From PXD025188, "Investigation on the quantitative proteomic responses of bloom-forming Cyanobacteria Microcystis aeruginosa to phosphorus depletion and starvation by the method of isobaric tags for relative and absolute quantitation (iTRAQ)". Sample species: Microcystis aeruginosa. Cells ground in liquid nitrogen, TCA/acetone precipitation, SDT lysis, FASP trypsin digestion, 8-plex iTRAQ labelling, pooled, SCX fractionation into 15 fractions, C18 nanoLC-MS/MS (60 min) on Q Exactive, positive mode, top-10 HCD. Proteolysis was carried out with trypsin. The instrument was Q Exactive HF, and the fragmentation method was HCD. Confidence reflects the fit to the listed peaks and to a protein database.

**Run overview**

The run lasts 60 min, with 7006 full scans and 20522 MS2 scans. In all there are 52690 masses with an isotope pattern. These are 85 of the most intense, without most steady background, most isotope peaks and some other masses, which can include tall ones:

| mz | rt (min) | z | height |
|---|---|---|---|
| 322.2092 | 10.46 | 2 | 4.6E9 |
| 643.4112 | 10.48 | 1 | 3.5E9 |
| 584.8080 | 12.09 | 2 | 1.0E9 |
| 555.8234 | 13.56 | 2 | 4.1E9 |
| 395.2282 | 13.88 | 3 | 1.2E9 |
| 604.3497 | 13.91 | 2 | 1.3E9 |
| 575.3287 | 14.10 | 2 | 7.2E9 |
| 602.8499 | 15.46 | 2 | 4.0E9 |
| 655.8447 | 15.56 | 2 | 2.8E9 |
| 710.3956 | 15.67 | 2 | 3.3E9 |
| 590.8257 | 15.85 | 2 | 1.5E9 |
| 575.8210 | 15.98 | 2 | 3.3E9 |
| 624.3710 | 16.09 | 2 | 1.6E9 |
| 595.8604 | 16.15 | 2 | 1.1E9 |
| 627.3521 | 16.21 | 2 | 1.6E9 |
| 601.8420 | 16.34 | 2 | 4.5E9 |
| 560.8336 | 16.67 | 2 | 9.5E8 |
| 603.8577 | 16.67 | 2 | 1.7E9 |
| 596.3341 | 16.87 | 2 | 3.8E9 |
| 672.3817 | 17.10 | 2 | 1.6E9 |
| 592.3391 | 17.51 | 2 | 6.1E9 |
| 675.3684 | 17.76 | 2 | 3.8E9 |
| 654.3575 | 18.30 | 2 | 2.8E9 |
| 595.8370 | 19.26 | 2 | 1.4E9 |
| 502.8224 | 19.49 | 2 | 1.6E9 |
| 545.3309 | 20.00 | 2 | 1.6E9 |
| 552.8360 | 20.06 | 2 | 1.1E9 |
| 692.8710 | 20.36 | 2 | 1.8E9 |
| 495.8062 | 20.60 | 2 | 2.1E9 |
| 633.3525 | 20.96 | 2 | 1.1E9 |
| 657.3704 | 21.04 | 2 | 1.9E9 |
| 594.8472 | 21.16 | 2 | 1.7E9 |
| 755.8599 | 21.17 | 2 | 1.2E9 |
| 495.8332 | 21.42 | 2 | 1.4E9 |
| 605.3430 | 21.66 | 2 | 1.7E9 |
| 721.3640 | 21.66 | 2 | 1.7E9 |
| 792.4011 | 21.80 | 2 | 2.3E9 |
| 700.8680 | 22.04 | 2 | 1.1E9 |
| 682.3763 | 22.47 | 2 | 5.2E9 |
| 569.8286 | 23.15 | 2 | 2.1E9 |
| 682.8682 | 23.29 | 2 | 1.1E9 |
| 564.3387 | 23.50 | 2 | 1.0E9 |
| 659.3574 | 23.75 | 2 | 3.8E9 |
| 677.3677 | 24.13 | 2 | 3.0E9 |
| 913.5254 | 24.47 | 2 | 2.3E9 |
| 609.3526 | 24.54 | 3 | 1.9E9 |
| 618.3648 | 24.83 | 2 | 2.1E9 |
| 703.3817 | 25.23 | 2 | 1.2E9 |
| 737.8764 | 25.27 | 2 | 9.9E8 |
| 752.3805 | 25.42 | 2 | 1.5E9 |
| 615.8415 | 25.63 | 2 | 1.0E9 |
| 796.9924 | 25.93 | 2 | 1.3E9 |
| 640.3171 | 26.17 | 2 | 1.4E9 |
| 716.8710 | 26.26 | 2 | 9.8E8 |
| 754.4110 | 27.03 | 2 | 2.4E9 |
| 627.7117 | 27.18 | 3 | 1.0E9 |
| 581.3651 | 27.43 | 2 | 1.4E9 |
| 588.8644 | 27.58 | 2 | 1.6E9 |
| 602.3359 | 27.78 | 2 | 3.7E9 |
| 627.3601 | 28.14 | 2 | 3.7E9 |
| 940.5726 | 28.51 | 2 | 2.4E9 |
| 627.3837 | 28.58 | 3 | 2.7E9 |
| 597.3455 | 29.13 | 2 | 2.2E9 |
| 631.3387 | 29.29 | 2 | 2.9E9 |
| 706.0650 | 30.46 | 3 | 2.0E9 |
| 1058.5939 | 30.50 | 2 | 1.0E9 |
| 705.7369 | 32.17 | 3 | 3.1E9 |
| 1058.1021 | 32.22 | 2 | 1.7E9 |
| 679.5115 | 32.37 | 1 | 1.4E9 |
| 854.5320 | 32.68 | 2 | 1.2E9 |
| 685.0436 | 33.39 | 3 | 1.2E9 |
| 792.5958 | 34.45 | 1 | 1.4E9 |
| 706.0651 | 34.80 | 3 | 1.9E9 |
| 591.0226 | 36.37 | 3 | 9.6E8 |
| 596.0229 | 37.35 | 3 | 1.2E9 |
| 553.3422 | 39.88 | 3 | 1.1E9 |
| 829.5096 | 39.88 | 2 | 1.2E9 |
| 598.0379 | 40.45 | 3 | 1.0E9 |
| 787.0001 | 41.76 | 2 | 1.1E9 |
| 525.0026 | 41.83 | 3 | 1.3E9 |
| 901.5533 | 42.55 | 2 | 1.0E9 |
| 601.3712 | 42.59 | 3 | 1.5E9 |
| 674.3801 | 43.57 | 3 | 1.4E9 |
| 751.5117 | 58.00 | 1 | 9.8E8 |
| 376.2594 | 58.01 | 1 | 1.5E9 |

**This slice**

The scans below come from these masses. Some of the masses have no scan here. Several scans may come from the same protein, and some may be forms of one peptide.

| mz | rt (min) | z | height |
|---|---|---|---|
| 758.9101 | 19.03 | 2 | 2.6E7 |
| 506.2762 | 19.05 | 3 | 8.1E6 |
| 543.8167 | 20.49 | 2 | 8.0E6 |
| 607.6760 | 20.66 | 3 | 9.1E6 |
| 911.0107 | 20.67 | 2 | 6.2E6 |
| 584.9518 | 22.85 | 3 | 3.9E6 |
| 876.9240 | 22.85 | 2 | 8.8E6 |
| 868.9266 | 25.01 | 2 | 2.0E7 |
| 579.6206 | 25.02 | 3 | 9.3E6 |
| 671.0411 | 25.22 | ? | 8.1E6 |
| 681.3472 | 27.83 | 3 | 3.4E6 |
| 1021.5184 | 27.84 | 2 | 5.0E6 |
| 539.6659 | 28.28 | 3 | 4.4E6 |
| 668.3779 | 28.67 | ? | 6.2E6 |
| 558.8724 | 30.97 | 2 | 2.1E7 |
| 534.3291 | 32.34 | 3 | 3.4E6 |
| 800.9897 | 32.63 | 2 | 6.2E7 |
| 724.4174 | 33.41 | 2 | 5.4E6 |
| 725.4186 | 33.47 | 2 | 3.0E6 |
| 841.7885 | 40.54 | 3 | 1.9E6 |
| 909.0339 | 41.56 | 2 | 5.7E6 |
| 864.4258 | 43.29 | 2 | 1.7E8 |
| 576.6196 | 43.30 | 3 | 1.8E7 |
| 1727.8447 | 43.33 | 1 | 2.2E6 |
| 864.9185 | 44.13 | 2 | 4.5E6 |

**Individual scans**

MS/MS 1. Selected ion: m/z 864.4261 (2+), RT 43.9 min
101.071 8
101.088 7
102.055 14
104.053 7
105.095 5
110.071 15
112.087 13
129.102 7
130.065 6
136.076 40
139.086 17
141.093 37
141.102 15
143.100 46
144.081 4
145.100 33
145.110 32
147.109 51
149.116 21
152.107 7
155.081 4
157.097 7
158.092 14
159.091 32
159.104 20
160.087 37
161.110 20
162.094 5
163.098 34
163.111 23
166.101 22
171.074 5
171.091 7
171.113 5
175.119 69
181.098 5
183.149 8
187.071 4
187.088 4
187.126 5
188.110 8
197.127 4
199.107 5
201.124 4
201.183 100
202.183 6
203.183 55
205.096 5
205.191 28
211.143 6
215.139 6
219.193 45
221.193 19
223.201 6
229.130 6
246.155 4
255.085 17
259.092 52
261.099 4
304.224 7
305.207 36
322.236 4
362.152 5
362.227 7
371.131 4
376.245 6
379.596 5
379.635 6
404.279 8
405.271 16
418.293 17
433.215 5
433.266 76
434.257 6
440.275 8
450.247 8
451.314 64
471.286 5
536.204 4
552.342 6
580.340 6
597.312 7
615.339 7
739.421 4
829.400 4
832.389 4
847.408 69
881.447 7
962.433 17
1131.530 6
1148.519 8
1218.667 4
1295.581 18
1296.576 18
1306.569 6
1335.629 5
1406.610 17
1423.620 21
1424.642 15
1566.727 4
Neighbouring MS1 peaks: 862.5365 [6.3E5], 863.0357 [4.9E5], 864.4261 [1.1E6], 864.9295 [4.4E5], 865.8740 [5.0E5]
Ions assigned:
175.119  y1 +R
246.155  y2 +A
450.247  y4 +GF
597.312  y5 +F
847.408  y7 +SY
962.433  y8 +D
1148.519  y9 +W
1295.581  y10 +F
433.266  b1 +[iTRAQ8plex]-Q
580.340  b2 +F
881.447  b4 +WD
1131.530  b6 +SY
1335.629  b8 +FG
158.092  y1-NH3
229.130  y2-NH3
433.215  y4-NH3
829.400  y7-H2O
405.271  a1
552.342  a2
101.071  immonium Q
112.087  immonium R-NH3
136.076  immonium Y
159.091  immonium W
1296.576  y10 13C
Leading candidate: [iTRAQ8plex]-QFWDSYFGFAR [99%]
From: Thylakoid-associated protein (MAE_21600, B0JFX7)

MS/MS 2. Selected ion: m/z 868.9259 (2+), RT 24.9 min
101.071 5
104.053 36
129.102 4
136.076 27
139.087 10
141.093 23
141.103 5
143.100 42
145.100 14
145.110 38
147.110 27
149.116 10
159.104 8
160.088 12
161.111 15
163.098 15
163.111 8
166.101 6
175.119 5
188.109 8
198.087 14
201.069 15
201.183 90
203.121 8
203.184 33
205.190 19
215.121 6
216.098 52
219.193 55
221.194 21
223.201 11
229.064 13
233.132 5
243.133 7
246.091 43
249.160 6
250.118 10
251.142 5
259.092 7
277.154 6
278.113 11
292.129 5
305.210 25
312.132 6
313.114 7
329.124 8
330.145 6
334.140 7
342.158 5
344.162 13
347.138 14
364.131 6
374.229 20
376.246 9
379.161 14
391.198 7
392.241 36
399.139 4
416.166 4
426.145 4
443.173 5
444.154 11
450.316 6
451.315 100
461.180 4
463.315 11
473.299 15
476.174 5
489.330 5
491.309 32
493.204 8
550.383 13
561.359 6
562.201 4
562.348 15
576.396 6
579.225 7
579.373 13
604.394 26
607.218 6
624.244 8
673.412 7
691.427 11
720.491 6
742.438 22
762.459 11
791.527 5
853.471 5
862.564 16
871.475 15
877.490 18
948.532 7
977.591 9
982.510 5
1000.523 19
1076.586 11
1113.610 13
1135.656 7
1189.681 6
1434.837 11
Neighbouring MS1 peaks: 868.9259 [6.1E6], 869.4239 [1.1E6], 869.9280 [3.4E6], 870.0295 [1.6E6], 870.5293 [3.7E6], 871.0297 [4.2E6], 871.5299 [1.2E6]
Ions assigned:
451.315  y1 +K[iTRAQ8plex]
579.373  y2 +Q
742.438  y3 +Y
871.475  y4 +E
1000.523  y5 +E
1113.610  y6 +L
246.091  b2 +MN
347.138  b3 +T
461.180  b4 +N
624.244  b5 +Y
562.348  y2-NH3
853.471  y4-H2O
982.510  y5-H2O
229.064  b2-NH3
329.124  b3-H2O
443.173  b4-H2O
444.154  b4-NH3
607.218  b5-NH3
379.161  int TNY
391.198  int NYL
493.204  int NTNY
101.071  immonium Q
104.053  immonium M
136.076  immonium Y
305.210  whole tag
Leading candidate: MNTNYLEEYQK[iTRAQ8plex] [99%]
From: Thylakoid-associated protein (MAE_21600, B0JFX7)

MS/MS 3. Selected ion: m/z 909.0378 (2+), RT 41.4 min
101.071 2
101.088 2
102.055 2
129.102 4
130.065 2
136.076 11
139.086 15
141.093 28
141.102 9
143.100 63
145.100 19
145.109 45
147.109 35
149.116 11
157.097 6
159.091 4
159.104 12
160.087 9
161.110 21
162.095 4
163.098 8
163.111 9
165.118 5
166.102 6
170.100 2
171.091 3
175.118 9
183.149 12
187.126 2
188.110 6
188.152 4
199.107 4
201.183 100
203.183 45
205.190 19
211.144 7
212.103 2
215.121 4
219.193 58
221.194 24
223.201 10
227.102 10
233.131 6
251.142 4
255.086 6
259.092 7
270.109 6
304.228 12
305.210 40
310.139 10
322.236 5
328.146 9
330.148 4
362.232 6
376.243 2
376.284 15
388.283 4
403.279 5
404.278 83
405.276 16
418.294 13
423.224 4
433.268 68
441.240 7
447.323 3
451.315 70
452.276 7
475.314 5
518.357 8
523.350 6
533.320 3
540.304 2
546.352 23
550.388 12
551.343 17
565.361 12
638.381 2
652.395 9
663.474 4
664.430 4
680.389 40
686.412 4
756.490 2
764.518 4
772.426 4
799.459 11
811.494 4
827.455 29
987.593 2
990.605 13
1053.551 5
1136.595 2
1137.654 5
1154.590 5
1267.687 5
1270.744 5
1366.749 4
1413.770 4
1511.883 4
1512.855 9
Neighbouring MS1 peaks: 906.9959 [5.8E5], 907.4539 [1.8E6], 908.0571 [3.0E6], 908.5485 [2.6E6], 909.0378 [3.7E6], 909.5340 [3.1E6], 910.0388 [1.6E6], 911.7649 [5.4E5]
Ions assigned:
451.315  y1 +K[iTRAQ8plex]
550.388  y2 +V
663.474  y3 +L
764.518  y4 +T
990.605  y6 +PE
1137.654  y7 +F
1413.770  y9 +FE
404.278  b1 +[iTRAQ8plex]-V
551.343  b2 +F
680.389  b3 +E
827.455  b4 +F
1053.551  b6 +PE
1154.590  b7 +T
1267.687  b8 +L
1366.749  b9 +V
1136.595  b7-H2O
376.284  a1
523.350  a2
652.395  a3
799.459  a4
310.139  int PET-H2O
328.146  int PET
540.304  int PETLV
102.055  immonium E
305.210  whole tag
Leading candidate: [iTRAQ8plex]-VFEFPETLVK[iTRAQ8plex] [99%]
From: Thylakoid-associated protein (MAE_21600, B0JFX7)

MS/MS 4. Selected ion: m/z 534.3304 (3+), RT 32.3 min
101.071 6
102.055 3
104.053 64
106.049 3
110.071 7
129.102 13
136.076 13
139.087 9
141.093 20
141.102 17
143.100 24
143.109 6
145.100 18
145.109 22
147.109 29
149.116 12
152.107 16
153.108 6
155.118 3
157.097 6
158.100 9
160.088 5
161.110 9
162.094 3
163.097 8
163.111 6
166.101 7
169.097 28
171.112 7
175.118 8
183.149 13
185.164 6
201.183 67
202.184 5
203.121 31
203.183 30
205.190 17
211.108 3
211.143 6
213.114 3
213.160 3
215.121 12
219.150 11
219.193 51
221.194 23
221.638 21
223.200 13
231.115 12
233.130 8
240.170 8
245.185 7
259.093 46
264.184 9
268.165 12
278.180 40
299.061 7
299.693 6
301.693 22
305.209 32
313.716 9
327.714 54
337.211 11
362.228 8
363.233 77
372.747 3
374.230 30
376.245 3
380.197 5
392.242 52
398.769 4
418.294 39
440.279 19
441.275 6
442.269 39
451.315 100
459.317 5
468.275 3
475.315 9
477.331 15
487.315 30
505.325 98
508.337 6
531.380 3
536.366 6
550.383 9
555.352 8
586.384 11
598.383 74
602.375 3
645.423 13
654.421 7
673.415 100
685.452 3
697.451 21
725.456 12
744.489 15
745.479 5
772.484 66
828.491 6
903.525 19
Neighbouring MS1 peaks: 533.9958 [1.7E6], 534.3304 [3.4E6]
Ions assigned:
451.315  y1 +K[iTRAQ8plex]
598.383  y2 +F
299.693  y2²⁺
697.451  y3 +V
828.491  y4 +M
392.242  b1 +[iTRAQ8plex]-S
505.325  b2 +I
602.375  b3 +P
673.415  b4 +A
772.484  b5 +V
903.525  b6 +M
487.315  b2-H2O
477.331  a2
645.423  a4
744.489  a5
268.165  int PAV
104.053  immonium M
305.209  whole tag
Leading candidate: [iTRAQ8plex]-SIPAVMVFK[iTRAQ8plex] selected as M+1 [99%]
From: Thioredoxin (trxA, B0JUH7)

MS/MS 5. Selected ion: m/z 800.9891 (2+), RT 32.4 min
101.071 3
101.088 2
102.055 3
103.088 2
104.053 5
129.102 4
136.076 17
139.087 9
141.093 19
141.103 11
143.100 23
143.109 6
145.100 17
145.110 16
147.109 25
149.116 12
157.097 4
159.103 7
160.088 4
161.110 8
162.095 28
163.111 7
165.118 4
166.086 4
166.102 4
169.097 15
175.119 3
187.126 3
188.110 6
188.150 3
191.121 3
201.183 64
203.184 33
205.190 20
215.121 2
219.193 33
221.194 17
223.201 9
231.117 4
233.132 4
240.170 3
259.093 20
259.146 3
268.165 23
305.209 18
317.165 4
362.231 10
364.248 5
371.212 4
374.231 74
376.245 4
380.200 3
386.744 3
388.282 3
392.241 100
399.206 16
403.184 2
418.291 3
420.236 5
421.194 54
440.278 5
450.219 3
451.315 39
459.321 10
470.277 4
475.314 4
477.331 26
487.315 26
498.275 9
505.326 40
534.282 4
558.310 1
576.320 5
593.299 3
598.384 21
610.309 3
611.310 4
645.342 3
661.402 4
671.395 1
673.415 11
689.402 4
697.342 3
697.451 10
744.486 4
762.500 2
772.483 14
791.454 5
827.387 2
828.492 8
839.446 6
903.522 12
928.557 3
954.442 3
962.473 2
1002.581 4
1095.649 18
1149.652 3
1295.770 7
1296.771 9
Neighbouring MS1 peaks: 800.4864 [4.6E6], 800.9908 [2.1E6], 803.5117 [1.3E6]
Ions assigned:
451.315  y1 +K[iTRAQ8plex]
598.384  y2 +F
697.451  y3 +V
828.492  y4 +M
1095.649  y7 +PAV
392.241  b1 +[iTRAQ8plex]-S
505.326  b2 +I
673.415  b4 +PA
772.483  b5 +V
903.522  b6 +M
1002.581  b7 +V
1149.652  b8 +F
487.315  b2-H2O
364.248  a1
477.331  a2
744.486  a5
268.165  int PAV
399.206  int PAVM
498.275  int PAVMV
645.342  int PAVMVF
104.053  immonium M
305.209  whole tag
Leading candidate: [iTRAQ8plex]-SIPAVMVFK[iTRAQ8plex] selected as M+1 [99%]
From: Thioredoxin (trxA, B0JUH7)

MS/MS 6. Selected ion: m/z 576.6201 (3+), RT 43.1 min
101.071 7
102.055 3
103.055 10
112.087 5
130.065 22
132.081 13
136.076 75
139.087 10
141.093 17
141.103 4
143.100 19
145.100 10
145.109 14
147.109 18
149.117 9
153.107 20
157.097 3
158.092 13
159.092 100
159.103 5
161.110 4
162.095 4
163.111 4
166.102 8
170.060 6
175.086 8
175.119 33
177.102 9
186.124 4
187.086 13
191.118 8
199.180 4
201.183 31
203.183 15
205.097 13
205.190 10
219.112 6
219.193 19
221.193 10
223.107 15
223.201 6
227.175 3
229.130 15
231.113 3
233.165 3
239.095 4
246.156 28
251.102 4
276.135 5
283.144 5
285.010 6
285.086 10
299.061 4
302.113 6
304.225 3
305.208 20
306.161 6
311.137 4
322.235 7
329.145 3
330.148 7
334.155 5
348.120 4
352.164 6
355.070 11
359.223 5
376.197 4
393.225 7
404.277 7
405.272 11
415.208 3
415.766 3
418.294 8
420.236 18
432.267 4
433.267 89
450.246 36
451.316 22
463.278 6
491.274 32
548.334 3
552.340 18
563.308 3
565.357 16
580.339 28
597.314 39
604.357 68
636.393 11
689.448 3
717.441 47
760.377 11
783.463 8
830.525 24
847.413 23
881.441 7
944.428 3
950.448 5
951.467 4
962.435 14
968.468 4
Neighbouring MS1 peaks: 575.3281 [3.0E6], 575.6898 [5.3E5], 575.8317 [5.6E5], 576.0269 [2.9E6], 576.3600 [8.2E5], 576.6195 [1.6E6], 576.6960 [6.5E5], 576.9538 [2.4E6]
The same neutral mass as scan 1, at another charge. The peaks in common include that scan's b2, b4, y1, y2, y4, y5, y7 and y8.
Ions assigned:
175.119  y1 +R
246.156  y2 +A
393.225  y3 +F
450.246  y4 +G
597.314  y5 +F
760.377  y6 +Y
847.413  y7 +S
962.435  y8 +D
433.267  b1 +[iTRAQ8plex]-Q
580.339  b2 +F
881.441  b4 +WD
968.468  b5 +S
158.092  y1-NH3
229.130  y2-NH3
376.197  y3-NH3
944.428  y8-H2O
563.308  b2-NH3
405.272  a1
552.340  a2
177.102  int FG-CO
191.118  int FA-CO
205.097  int FG
219.112  int FA
223.107  int SY-CO
251.102  int SY
276.135  int GFA
283.144  int YF-CO
302.113  int WD
306.161  int FW-CO
311.137  int YF
334.155  int FW
352.164  int FGF
101.071  immonium Q
112.087  immonium R-NH3
136.076  immonium Y
159.092  immonium W
Leading candidate: [iTRAQ8plex]-QFWDSYFGFAR [99%]
From: Thylakoid-associated protein (MAE_21600, B0JFX7)

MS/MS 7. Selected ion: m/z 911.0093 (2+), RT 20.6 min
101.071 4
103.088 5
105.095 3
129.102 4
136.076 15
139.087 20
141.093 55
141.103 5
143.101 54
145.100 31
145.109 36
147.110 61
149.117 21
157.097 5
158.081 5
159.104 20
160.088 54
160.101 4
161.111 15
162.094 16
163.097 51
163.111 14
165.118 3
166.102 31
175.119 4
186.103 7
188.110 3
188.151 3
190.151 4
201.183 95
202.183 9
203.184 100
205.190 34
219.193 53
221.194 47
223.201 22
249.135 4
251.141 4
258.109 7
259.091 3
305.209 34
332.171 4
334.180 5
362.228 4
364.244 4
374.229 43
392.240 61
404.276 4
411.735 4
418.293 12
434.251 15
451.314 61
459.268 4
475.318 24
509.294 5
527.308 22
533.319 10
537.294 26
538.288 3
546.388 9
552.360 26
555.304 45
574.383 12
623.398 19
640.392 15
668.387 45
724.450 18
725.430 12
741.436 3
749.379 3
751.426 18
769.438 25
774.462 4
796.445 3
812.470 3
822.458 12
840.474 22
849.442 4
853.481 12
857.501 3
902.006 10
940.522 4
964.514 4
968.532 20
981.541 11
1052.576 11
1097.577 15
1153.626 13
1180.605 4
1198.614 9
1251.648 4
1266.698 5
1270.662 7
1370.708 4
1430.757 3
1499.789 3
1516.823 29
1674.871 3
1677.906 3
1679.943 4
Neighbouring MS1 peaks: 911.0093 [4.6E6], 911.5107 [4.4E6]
Ions assigned:
451.314  y1 +K[iTRAQ8plex]
552.360  y2 +T
623.398  y3 +A
724.450  y4 +T
853.481  y5 +E
981.541  y6 +Q
1052.576  y7 +A
1153.626  y8 +T
1266.698  y9 +L
392.240  b1 +[iTRAQ8plex]-S
555.304  b2 +Y
668.387  b3 +L
769.438  b4 +T
840.474  b5 +A
968.532  b6 +Q
1097.577  b7 +E
1198.614  b8 +T
1370.708  b10 +AT
964.514  y6-NH3
537.294  b2-H2O
751.426  b4-H2O
822.458  b5-H2O
1180.605  b8-H2O
1251.648  b9-H2O
364.244  a1
527.308  a2
640.392  a3
741.436  a4
812.470  a5
902.006  parent-H2O²⁺
101.071  immonium Q
136.076  immonium Y
305.209  whole tag
Leading candidate: [iTRAQ8plex]-SYLTAQETATK[iTRAQ8plex] [99%]
From: Thylakoid-associated protein (MAE_21600, B0JFX7)

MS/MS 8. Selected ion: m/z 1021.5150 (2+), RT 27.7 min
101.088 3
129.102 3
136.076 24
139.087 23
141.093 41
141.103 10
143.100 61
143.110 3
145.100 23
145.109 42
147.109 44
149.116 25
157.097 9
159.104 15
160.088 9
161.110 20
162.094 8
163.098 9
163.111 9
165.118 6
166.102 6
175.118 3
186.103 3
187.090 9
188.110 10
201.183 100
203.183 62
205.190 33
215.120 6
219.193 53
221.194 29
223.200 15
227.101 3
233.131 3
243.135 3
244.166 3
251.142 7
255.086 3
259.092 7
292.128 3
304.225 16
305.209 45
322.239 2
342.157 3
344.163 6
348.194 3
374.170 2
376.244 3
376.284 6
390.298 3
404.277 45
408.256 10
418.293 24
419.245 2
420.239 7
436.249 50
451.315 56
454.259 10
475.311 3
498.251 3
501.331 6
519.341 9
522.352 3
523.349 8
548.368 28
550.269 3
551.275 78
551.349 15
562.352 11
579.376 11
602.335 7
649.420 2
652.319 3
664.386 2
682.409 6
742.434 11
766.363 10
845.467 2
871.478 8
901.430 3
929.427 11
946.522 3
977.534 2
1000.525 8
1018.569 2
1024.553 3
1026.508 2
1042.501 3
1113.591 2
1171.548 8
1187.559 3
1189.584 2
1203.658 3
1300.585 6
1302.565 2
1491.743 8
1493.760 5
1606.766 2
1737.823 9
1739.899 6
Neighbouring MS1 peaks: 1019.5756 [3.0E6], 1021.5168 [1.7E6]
Against scan 2, the neutral mass is about 305.18 Da heavier. Recurring here: scan 2's y1, y2, y3, y4, y5 and y6. Shifted by that mass: that scan's b2 to 551.275, b3 to 652.319, b4 to 766.363, b5 to 929.427.
Ions assigned:
451.315  y1 +K[iTRAQ8plex]
579.376  y2 +Q
742.434  y3 +Y
871.478  y4 +E
1000.525  y5 +E
1113.591  y6 +L
1491.743  y9 +TNY
1606.766  y10 +N[Deamidated]
436.249  b1 +[iTRAQ8plex]-M
551.275  b2 +N[Deamidated]
652.319  b3 +T
766.363  b4 +N
929.427  b5 +Y
1042.501  b6 +L
1171.548  b7 +E
1300.585  b8 +E
562.352  y2-NH3
408.256  a1
901.430  a5
136.076  immonium Y
305.209  whole tag
Leading candidate: [iTRAQ8plex]-MN[Deamidated]TNYLEEYQK[iTRAQ8plex] [99%]
From: Thylakoid-associated protein (MAE_21600, B0JFX7)

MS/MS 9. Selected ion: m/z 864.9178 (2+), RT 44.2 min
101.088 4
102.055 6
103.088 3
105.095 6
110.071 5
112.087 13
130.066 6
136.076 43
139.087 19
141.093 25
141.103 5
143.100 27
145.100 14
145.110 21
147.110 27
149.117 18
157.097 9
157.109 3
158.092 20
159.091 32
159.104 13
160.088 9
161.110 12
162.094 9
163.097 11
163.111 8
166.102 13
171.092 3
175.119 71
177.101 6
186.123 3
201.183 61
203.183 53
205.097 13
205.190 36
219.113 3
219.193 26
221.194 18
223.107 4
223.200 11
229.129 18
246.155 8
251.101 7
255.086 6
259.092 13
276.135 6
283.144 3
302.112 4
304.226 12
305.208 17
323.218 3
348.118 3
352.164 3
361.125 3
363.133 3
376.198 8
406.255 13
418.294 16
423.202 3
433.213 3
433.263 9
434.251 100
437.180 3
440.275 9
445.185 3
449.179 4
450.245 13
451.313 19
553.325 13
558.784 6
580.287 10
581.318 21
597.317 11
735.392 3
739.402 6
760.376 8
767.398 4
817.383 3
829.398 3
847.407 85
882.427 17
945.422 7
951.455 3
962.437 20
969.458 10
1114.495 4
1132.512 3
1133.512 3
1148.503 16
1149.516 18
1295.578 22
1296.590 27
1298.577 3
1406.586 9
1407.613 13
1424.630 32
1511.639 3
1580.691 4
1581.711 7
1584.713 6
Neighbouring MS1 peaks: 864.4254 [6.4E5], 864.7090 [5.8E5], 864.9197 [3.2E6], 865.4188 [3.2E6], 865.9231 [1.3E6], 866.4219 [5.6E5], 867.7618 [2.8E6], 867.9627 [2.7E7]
Against scan 6, the neutral mass is about 0.98 Da heavier. Recurring here: that scan's y1, y2, y4, y5, y6, y7 and y8. Shifted by that mass: scan 6's b1 to 434.251, b2 to 581.318, b4 to 882.427, b5 to 969.458.
Ions assigned:
175.119  y1 +R
246.155  y2 +A
450.245  y4 +GF
597.317  y5 +F
760.376  y6 +Y
847.407  y7 +S
962.437  y8 +D
1148.503  y9 +W
1295.578  y10 +F
434.251  b1 +[iTRAQ8plex]-Q[Deamidated]
581.318  b2 +F
767.398  b3 +W
882.427  b4 +D
969.458  b5 +S
1132.512  b6 +Y
157.109  y1-H2O
158.092  y1-NH3
229.129  y2-NH3
376.198  y3-NH3
433.213  y4-NH3
580.287  y5-NH3
829.398  y7-H2O
951.455  b5-H2O
1114.495  b6-H2O
406.255  a1
553.325  a2
739.402  a3
177.101  int FG-CO
205.097  int FG
219.113  int FA
223.107  int SY-CO
251.101  int SY
276.135  int GFA
302.112  int WD
352.164  int FGF
423.202  int FGFA
449.179  int FWD
112.087  immonium R-NH3
136.076  immonium Y
159.091  immonium W
1133.512  b6 13C
1149.516  y9 13C
1296.590  y10 13C
Leading candidate: [iTRAQ8plex]-Q[Deamidated]FWDSYFGFAR [99%]
From: Thylakoid-associated protein (MAE_21600, B0JFX7)

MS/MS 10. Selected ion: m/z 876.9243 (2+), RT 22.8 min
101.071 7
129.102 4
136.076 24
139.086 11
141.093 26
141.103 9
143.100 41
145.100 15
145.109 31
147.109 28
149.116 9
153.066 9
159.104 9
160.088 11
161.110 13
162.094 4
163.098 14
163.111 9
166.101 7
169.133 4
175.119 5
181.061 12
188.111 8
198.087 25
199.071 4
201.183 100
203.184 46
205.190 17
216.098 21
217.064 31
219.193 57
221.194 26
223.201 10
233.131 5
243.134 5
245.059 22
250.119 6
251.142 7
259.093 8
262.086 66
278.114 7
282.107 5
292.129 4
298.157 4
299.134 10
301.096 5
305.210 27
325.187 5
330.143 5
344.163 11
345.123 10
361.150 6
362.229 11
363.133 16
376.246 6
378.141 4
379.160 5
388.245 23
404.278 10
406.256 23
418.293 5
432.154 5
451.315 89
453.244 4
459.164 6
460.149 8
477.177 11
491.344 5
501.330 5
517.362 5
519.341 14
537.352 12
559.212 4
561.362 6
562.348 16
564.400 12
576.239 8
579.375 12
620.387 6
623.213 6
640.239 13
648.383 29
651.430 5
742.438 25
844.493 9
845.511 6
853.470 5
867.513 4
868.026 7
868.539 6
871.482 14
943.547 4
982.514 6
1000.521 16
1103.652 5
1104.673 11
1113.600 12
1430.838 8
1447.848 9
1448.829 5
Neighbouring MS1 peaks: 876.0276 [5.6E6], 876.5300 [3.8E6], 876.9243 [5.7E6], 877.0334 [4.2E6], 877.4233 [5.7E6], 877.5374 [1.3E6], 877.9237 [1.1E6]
Relative to scan 2, this peptide measures about 16.00 Da heavier. Shared peaks include that scan's y1, y2, y3, y4, y5 and y6. Moved by the same mass: scan 2's b2 to 262.086, b3 to 363.133, b4 to 477.177, b5 to 640.239.
Ions assigned:
451.315  y1 +K[iTRAQ8plex]
579.375  y2 +Q
742.438  y3 +Y
871.482  y4 +E
1000.521  y5 +E
1113.600  y6 +L
262.086  b2 +M[Oxidation]N
363.133  b3 +T
477.177  b4 +N
640.239  b5 +Y
561.362  y2-H2O
562.348  y2-NH3
853.470  y4-H2O
982.514  y5-H2O
198.087  b2-CH4SO
245.059  b2-NH3
299.134  b3-CH4SO
345.123  b3-H2O
459.164  b4-H2O
460.149  b4-NH3
576.239  b5-CH4SO
623.213  b5-NH3
361.150  int TNY-H2O
379.160  int TNY
101.071  immonium Q
136.076  immonium Y
305.210  whole tag
Leading candidate: M[Oxidation]NTNYLEEYQK[iTRAQ8plex] [99%]
From: Thylakoid-associated protein (MAE_21600, B0JFX7)

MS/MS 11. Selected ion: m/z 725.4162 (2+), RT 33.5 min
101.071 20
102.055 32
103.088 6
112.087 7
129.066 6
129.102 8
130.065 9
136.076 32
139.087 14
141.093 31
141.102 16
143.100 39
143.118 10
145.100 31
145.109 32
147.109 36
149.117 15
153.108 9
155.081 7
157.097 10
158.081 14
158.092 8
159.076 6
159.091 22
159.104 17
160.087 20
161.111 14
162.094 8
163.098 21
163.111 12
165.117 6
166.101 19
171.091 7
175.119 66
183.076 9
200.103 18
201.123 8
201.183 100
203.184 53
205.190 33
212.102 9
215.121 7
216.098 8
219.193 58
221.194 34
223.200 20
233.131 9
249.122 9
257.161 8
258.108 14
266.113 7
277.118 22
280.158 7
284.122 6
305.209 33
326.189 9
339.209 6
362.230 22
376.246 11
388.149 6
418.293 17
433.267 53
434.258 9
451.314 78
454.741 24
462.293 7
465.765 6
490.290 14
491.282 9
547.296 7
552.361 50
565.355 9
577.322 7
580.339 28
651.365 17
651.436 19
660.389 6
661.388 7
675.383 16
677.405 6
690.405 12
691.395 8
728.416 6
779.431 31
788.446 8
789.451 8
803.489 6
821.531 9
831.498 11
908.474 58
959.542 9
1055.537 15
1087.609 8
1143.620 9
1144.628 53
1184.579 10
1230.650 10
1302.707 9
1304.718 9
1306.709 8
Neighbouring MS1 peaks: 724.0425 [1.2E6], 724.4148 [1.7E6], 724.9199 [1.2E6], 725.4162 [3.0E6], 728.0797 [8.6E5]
Ions assigned:
175.119  y1 +R
547.296  y4 +SWV
660.389  y5 +L
362.230  b1 +[iTRAQ8plex]-G
490.290  b2 +Q
675.383  b4 +QG
788.446  b5 +L
158.092  y1-NH3
257.161  y2-NH3
462.293  a2
101.071  immonium Q
112.087  immonium R-NH3
159.091  immonium W
305.209  whole tag
661.388  y5 13C
789.451  b5 13C
Leading candidate: [iTRAQ8plex]-GQQGLLSWVR selected as M+2 [65%]
From: Putative diacylglycerol kinase (MAE_57070, B0JHW7), if the peptide is right

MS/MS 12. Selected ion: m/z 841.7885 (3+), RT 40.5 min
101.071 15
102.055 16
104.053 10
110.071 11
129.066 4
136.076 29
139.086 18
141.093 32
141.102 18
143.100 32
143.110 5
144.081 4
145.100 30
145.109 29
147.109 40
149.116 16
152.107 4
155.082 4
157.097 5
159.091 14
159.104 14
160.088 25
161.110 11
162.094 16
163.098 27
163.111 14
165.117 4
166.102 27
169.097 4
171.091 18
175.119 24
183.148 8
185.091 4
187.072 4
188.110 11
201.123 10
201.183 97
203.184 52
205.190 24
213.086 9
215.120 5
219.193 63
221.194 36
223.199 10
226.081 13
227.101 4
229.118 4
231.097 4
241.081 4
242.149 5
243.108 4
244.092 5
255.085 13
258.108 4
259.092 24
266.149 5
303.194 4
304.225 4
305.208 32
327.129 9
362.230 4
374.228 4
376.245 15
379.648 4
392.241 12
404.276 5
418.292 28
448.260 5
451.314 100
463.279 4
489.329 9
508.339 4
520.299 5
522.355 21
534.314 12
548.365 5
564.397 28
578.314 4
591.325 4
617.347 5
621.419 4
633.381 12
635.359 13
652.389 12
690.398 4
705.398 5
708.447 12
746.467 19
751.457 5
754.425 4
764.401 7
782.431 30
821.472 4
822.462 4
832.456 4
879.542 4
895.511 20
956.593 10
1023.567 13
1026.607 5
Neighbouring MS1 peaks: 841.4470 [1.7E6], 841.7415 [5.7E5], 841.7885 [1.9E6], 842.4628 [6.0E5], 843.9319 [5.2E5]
Ions assigned:
451.314  y1 +K[iTRAQ8plex]
564.397  y2 +L
879.542  y5 +DSL
1026.607  y6 +F
362.230  b1 +[iTRAQ8plex]-G
463.279  b2 +T
534.314  b3 +A
635.359  b4 +T
782.431  b5 +F
895.511  b6 +I
1023.567  b7 +Q
617.347  b4-H2O
101.071  immonium Q
102.055  immonium E
305.208  whole tag
Leading candidate: [iTRAQ8plex]-GTATFIQDETEFDSLLK[iTRAQ8plex] [90%]
From: Thioredoxin (trxA, B0JUH7)

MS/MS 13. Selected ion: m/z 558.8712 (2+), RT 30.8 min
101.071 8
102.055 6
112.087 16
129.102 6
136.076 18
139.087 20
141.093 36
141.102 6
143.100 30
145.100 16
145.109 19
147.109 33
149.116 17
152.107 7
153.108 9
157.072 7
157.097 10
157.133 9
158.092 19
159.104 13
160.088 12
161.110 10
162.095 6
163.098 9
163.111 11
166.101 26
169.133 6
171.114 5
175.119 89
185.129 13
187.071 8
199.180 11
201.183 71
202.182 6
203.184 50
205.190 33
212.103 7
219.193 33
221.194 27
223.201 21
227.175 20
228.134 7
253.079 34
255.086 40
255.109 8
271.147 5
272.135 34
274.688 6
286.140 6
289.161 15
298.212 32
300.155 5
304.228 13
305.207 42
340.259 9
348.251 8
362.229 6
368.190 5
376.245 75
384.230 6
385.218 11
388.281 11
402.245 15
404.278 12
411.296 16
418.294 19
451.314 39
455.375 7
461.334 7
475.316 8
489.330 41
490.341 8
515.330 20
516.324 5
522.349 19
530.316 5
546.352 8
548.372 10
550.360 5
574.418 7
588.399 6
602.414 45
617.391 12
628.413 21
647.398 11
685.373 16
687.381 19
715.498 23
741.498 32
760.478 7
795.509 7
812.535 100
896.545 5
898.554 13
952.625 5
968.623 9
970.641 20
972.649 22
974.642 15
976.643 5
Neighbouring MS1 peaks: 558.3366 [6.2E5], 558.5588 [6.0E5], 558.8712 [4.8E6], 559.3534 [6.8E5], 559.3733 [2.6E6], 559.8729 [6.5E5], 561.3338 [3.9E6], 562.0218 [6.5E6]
Ions assigned:
175.119  y1 +R
289.161  y2 +N
402.245  y3 +I
515.330  y4 +L
628.413  y5 +L
741.498  y6 +L
376.245  b1 +[iTRAQ8plex]-A
489.330  b2 +L
602.414  b3 +L
715.498  b4 +L
158.092  y1-NH3
272.135  y2-NH3
385.218  y3-NH3
348.251  a1
461.334  a2
574.418  a3
550.360  parent-NH3²⁺
340.259  int LLL
112.087  immonium R-NH3
Leading candidate: [iTRAQ8plex]-ALLLINR [99%]
From: Putative diacylglycerol kinase (MAE_57070, B0JHW7)

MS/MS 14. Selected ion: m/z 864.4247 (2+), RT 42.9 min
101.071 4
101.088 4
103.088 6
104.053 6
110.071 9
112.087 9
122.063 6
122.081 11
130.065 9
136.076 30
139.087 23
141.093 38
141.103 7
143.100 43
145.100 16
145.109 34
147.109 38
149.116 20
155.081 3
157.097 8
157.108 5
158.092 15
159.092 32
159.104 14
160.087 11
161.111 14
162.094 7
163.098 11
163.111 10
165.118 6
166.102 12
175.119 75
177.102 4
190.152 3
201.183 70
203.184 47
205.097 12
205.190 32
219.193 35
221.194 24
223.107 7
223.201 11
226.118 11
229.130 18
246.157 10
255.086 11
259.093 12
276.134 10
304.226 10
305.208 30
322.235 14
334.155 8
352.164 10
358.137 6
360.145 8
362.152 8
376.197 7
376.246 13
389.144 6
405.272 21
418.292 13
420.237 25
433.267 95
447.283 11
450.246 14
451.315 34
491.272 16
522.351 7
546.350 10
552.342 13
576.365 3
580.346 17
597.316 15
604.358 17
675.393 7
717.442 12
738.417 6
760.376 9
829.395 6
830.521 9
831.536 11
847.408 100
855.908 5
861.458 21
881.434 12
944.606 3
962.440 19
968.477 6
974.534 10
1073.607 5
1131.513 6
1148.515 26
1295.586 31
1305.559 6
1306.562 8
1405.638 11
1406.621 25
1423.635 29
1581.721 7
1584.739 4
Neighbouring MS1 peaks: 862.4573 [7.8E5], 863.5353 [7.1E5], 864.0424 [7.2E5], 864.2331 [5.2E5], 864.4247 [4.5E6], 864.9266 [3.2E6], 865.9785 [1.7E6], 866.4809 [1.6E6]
The same precursor as scan 1. Shared peaks include that scan's y1, y2, y4, y5, y7, y8, y9 and y10.
Ions assigned:
175.119  y1 +R
246.157  y2 +A
450.246  y4 +GF
597.316  y5 +F
760.376  y6 +Y
847.408  y7 +S
962.440  y8 +D
1148.515  y9 +W
1295.586  y10 +F
433.267  b1 +[iTRAQ8plex]-Q
580.346  b2 +F
881.434  b4 +WD
968.477  b5 +S
157.108  y1-H2O
158.092  y1-NH3
229.130  y2-NH3
376.197  y3-NH3
829.395  y7-H2O
405.272  a1
552.342  a2
738.417  a3
855.908  parent-NH3²⁺
276.134  int GFA
352.164  int FGF
389.144  int WDS
101.071  immonium Q
112.087  immonium R-NH3
136.076  immonium Y
159.092  immonium W
Leading candidate: [iTRAQ8plex]-QFWDSYFGFAR [99%]
From: Thylakoid-associated protein (MAE_21600, B0JFX7)

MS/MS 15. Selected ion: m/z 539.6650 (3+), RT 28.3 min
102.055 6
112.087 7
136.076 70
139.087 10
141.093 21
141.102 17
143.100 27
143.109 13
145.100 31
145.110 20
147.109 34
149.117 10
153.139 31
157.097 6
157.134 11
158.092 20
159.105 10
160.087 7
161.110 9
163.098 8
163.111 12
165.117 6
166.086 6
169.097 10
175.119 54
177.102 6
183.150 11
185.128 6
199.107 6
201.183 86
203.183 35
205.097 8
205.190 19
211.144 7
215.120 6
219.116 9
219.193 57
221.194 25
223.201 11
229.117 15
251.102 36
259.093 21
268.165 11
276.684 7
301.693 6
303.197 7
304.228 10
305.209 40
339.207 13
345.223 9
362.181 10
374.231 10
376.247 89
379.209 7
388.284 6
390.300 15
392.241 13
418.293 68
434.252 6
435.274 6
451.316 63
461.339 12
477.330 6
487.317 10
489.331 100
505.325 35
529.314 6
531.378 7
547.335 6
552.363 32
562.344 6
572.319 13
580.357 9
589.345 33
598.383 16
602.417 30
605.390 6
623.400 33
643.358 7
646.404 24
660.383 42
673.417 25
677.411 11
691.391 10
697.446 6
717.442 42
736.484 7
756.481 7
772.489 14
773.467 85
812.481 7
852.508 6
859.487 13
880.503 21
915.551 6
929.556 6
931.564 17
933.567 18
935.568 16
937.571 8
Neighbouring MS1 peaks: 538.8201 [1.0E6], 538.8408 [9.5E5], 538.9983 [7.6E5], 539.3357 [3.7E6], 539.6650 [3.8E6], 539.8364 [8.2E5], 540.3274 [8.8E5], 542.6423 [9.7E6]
Ions assigned:
451.316  y1 +K[iTRAQ8plex]
598.383  y2 +F
697.446  y3 +V
392.241  b1 +[iTRAQ8plex]-S
505.325  b2 +I
673.417  b4 +PA
772.489  b5 +V
487.317  b2-H2O
477.330  a2
305.209  whole tag
Leading candidate: [iTRAQ8plex]-SIPAVM[Oxidation]VFK[iTRAQ8plex] selected as M+1 [85%]
From: Thioredoxin (trxA, B0JUH7)

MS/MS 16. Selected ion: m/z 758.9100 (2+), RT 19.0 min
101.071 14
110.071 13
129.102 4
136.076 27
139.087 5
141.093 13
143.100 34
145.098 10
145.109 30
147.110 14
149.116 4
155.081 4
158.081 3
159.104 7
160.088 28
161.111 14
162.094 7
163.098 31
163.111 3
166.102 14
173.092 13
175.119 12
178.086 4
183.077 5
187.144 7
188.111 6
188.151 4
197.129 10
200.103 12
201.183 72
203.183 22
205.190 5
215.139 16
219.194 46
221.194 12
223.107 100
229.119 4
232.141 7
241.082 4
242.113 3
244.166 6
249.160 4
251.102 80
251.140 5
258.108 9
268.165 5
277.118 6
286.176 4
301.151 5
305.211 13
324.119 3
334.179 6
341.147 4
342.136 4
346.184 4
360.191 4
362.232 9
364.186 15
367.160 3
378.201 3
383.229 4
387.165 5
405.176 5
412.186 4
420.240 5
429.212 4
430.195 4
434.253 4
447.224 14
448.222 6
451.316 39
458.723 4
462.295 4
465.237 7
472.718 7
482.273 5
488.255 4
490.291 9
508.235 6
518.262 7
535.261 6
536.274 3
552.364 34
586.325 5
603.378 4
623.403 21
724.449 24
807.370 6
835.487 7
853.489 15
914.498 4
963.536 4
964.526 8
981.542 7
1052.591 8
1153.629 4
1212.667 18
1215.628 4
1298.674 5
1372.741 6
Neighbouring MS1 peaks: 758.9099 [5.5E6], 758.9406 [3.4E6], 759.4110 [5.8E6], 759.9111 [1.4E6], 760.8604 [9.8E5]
Relative to scan 7, this peptide measures about 304.20 Da lighter. Recurring here: scan 7's y1, y2, y3, y4, y5, y6, y7 and y8. Shifted by that mass: that scan's b2 to 251.102, b3 to 364.186, b4 to 465.237, b5 to 536.274.
Ions assigned:
451.316  y1 +K[iTRAQ8plex]
552.364  y2 +T
623.403  y3 +A
724.449  y4 +T
853.489  y5 +E
981.542  y6 +Q
1052.591  y7 +A
1153.629  y8 +T
251.102  b2 +SY
364.186  b3 +L
465.237  b4 +T
536.274  b5 +A
835.487  y5-H2O
963.536  y6-H2O
964.526  y6-NH3
482.273  y6-H2O²⁺
447.224  b4-H2O
518.262  b5-H2O
223.107  a2
268.165  int LTA-H2O
286.176  int LTA
301.151  int TAQ
360.191  int YLT-H2O
378.201  int YLT
430.195  int TAQE
101.071  immonium Q
136.076  immonium Y
305.211  whole tag
Leading candidate: SYLTAQETATK[iTRAQ8plex] [99%]
From: Thylakoid-associated protein (MAE_21600, B0JFX7)

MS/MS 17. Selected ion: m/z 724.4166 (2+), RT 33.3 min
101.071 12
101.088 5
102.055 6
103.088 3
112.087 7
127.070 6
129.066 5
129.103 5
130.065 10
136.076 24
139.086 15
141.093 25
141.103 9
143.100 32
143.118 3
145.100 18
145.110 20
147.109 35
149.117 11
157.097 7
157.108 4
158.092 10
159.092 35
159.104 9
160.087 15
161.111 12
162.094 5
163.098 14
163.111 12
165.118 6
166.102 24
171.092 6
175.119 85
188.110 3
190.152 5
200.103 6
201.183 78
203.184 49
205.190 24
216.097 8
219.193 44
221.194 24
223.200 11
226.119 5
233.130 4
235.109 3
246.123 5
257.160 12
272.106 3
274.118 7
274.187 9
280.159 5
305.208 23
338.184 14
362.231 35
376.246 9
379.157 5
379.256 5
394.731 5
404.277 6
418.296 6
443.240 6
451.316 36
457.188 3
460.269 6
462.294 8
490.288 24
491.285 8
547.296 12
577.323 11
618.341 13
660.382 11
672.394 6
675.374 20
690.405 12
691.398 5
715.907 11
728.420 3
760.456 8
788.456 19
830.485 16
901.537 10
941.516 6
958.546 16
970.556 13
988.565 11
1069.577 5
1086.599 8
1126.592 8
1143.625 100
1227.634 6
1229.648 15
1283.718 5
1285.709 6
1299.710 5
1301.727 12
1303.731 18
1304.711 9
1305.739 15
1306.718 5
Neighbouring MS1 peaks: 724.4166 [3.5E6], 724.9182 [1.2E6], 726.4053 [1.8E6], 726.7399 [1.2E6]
Ions assigned:
175.119  y1 +R
274.187  y2 +V
460.269  y3 +W
547.296  y4 +S
660.382  y5 +L
830.485  y7 +GL
958.546  y8 +Q
1086.599  y9 +Q
362.231  b1 +[iTRAQ8plex]-G
490.288  b2 +Q
618.341  b3 +Q
675.374  b4 +G
788.456  b5 +L
901.537  b6 +L
988.565  b7 +S
157.108  y1-H2O
158.092  y1-NH3
257.160  y2-NH3
443.240  y3-NH3
941.516  y8-NH3
1069.577  y9-NH3
970.556  b7-H2O
462.294  a2
760.456  a5
715.907  parent-NH3²⁺
101.071  immonium Q
112.087  immonium R-NH3
159.092  immonium W
Leading candidate: [iTRAQ8plex]-GQQGLLSWVR [99%]
From: Putative diacylglycerol kinase (MAE_57070, B0JHW7)

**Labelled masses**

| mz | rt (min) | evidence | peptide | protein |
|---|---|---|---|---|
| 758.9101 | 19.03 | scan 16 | SYLTAQETATK[iTRAQ8plex] | Thylakoid-associated protein (B0JFX7) |
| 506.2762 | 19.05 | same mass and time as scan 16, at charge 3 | SYLTAQETATK[iTRAQ8plex] | Thylakoid-associated protein (B0JFX7) |
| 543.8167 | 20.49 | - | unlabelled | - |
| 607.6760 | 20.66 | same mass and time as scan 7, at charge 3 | [iTRAQ8plex]-SYLTAQETATK[iTRAQ8plex] | Thylakoid-associated protein (B0JFX7) |
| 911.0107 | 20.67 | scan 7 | [iTRAQ8plex]-SYLTAQETATK[iTRAQ8plex] | Thylakoid-associated protein (B0JFX7) |
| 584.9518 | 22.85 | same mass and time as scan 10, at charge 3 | M[Oxidation]NTNYLEEYQK[iTRAQ8plex] | Thylakoid-associated protein (B0JFX7) |
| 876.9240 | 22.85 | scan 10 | M[Oxidation]NTNYLEEYQK[iTRAQ8plex] | Thylakoid-associated protein (B0JFX7) |
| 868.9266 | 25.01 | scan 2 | MNTNYLEEYQK[iTRAQ8plex] | Thylakoid-associated protein (B0JFX7) |
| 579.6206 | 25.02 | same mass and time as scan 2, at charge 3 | MNTNYLEEYQK[iTRAQ8plex] | Thylakoid-associated protein (B0JFX7) |
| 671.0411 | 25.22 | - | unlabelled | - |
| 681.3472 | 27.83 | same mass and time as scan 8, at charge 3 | [iTRAQ8plex]-MN[Deamidated]TNYLEEYQK[iTRAQ8plex] | Thylakoid-associated protein (B0JFX7) |
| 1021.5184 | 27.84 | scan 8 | [iTRAQ8plex]-MN[Deamidated]TNYLEEYQK[iTRAQ8plex] | Thylakoid-associated protein (B0JFX7) |
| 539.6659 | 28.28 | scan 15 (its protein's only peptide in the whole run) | [iTRAQ8plex]-SIPAVM[Oxidation]VFK[iTRAQ8plex] selected as M+1 | trxA (rests on one peptide) |
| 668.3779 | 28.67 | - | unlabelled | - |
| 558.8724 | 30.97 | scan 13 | [iTRAQ8plex]-ALLLINR | Putative diacylglycerol kinase (B0JHW7) |
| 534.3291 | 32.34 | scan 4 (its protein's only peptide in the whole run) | [iTRAQ8plex]-SIPAVMVFK[iTRAQ8plex] selected as M+1 | trxA (rests on one peptide) |
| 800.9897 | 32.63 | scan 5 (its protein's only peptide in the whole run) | [iTRAQ8plex]-SIPAVMVFK[iTRAQ8plex] selected as M+1 | trxA (rests on one peptide) |
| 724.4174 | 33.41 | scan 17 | [iTRAQ8plex]-GQQGLLSWVR | Putative diacylglycerol kinase (B0JHW7) |
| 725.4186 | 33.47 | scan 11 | [iTRAQ8plex]-GQQGLLSWVR selected as M+2 (uncertain) | Putative diacylglycerol kinase (B0JHW7), if the peptide is right |
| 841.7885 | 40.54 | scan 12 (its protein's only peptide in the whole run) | [iTRAQ8plex]-GTATFIQDETEFDSLLK[iTRAQ8plex] | trxA (rests on one peptide) |
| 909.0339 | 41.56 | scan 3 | [iTRAQ8plex]-VFEFPETLVK[iTRAQ8plex] | Thylakoid-associated protein (B0JFX7) |
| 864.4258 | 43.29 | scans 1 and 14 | [iTRAQ8plex]-QFWDSYFGFAR | Thylakoid-associated protein (B0JFX7) |
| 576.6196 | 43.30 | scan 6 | [iTRAQ8plex]-QFWDSYFGFAR | Thylakoid-associated protein (B0JFX7) |
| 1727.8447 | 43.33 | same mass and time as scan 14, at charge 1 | [iTRAQ8plex]-QFWDSYFGFAR | Thylakoid-associated protein (B0JFX7) |
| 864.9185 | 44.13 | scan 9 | [iTRAQ8plex]-Q[Deamidated]FWDSYFGFAR | Thylakoid-associated protein (B0JFX7) |

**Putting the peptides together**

- Scans 1, 2, 3, 6, 7, 8, 9, 10, 14 and 16: 4 peptides of Thylakoid-associated protein (MAE_21600, B0JFX7). These scans cover residues 1-11, 34-43, 54-64 and 72-82 of its 92 residues.
- Scans 4, 5, 12 and 15: 2 peptides of Thioredoxin (trxA, B0JUH7). These scans cover residues 2-18 and 74-82 of its 107 residues.
- Scans 13 and 17: 2 peptides of Putative diacylglycerol kinase (MAE_57070, B0JHW7). These scans cover residues 86-92 and 318-327 of its 376 residues. Scan 11 may belong here too.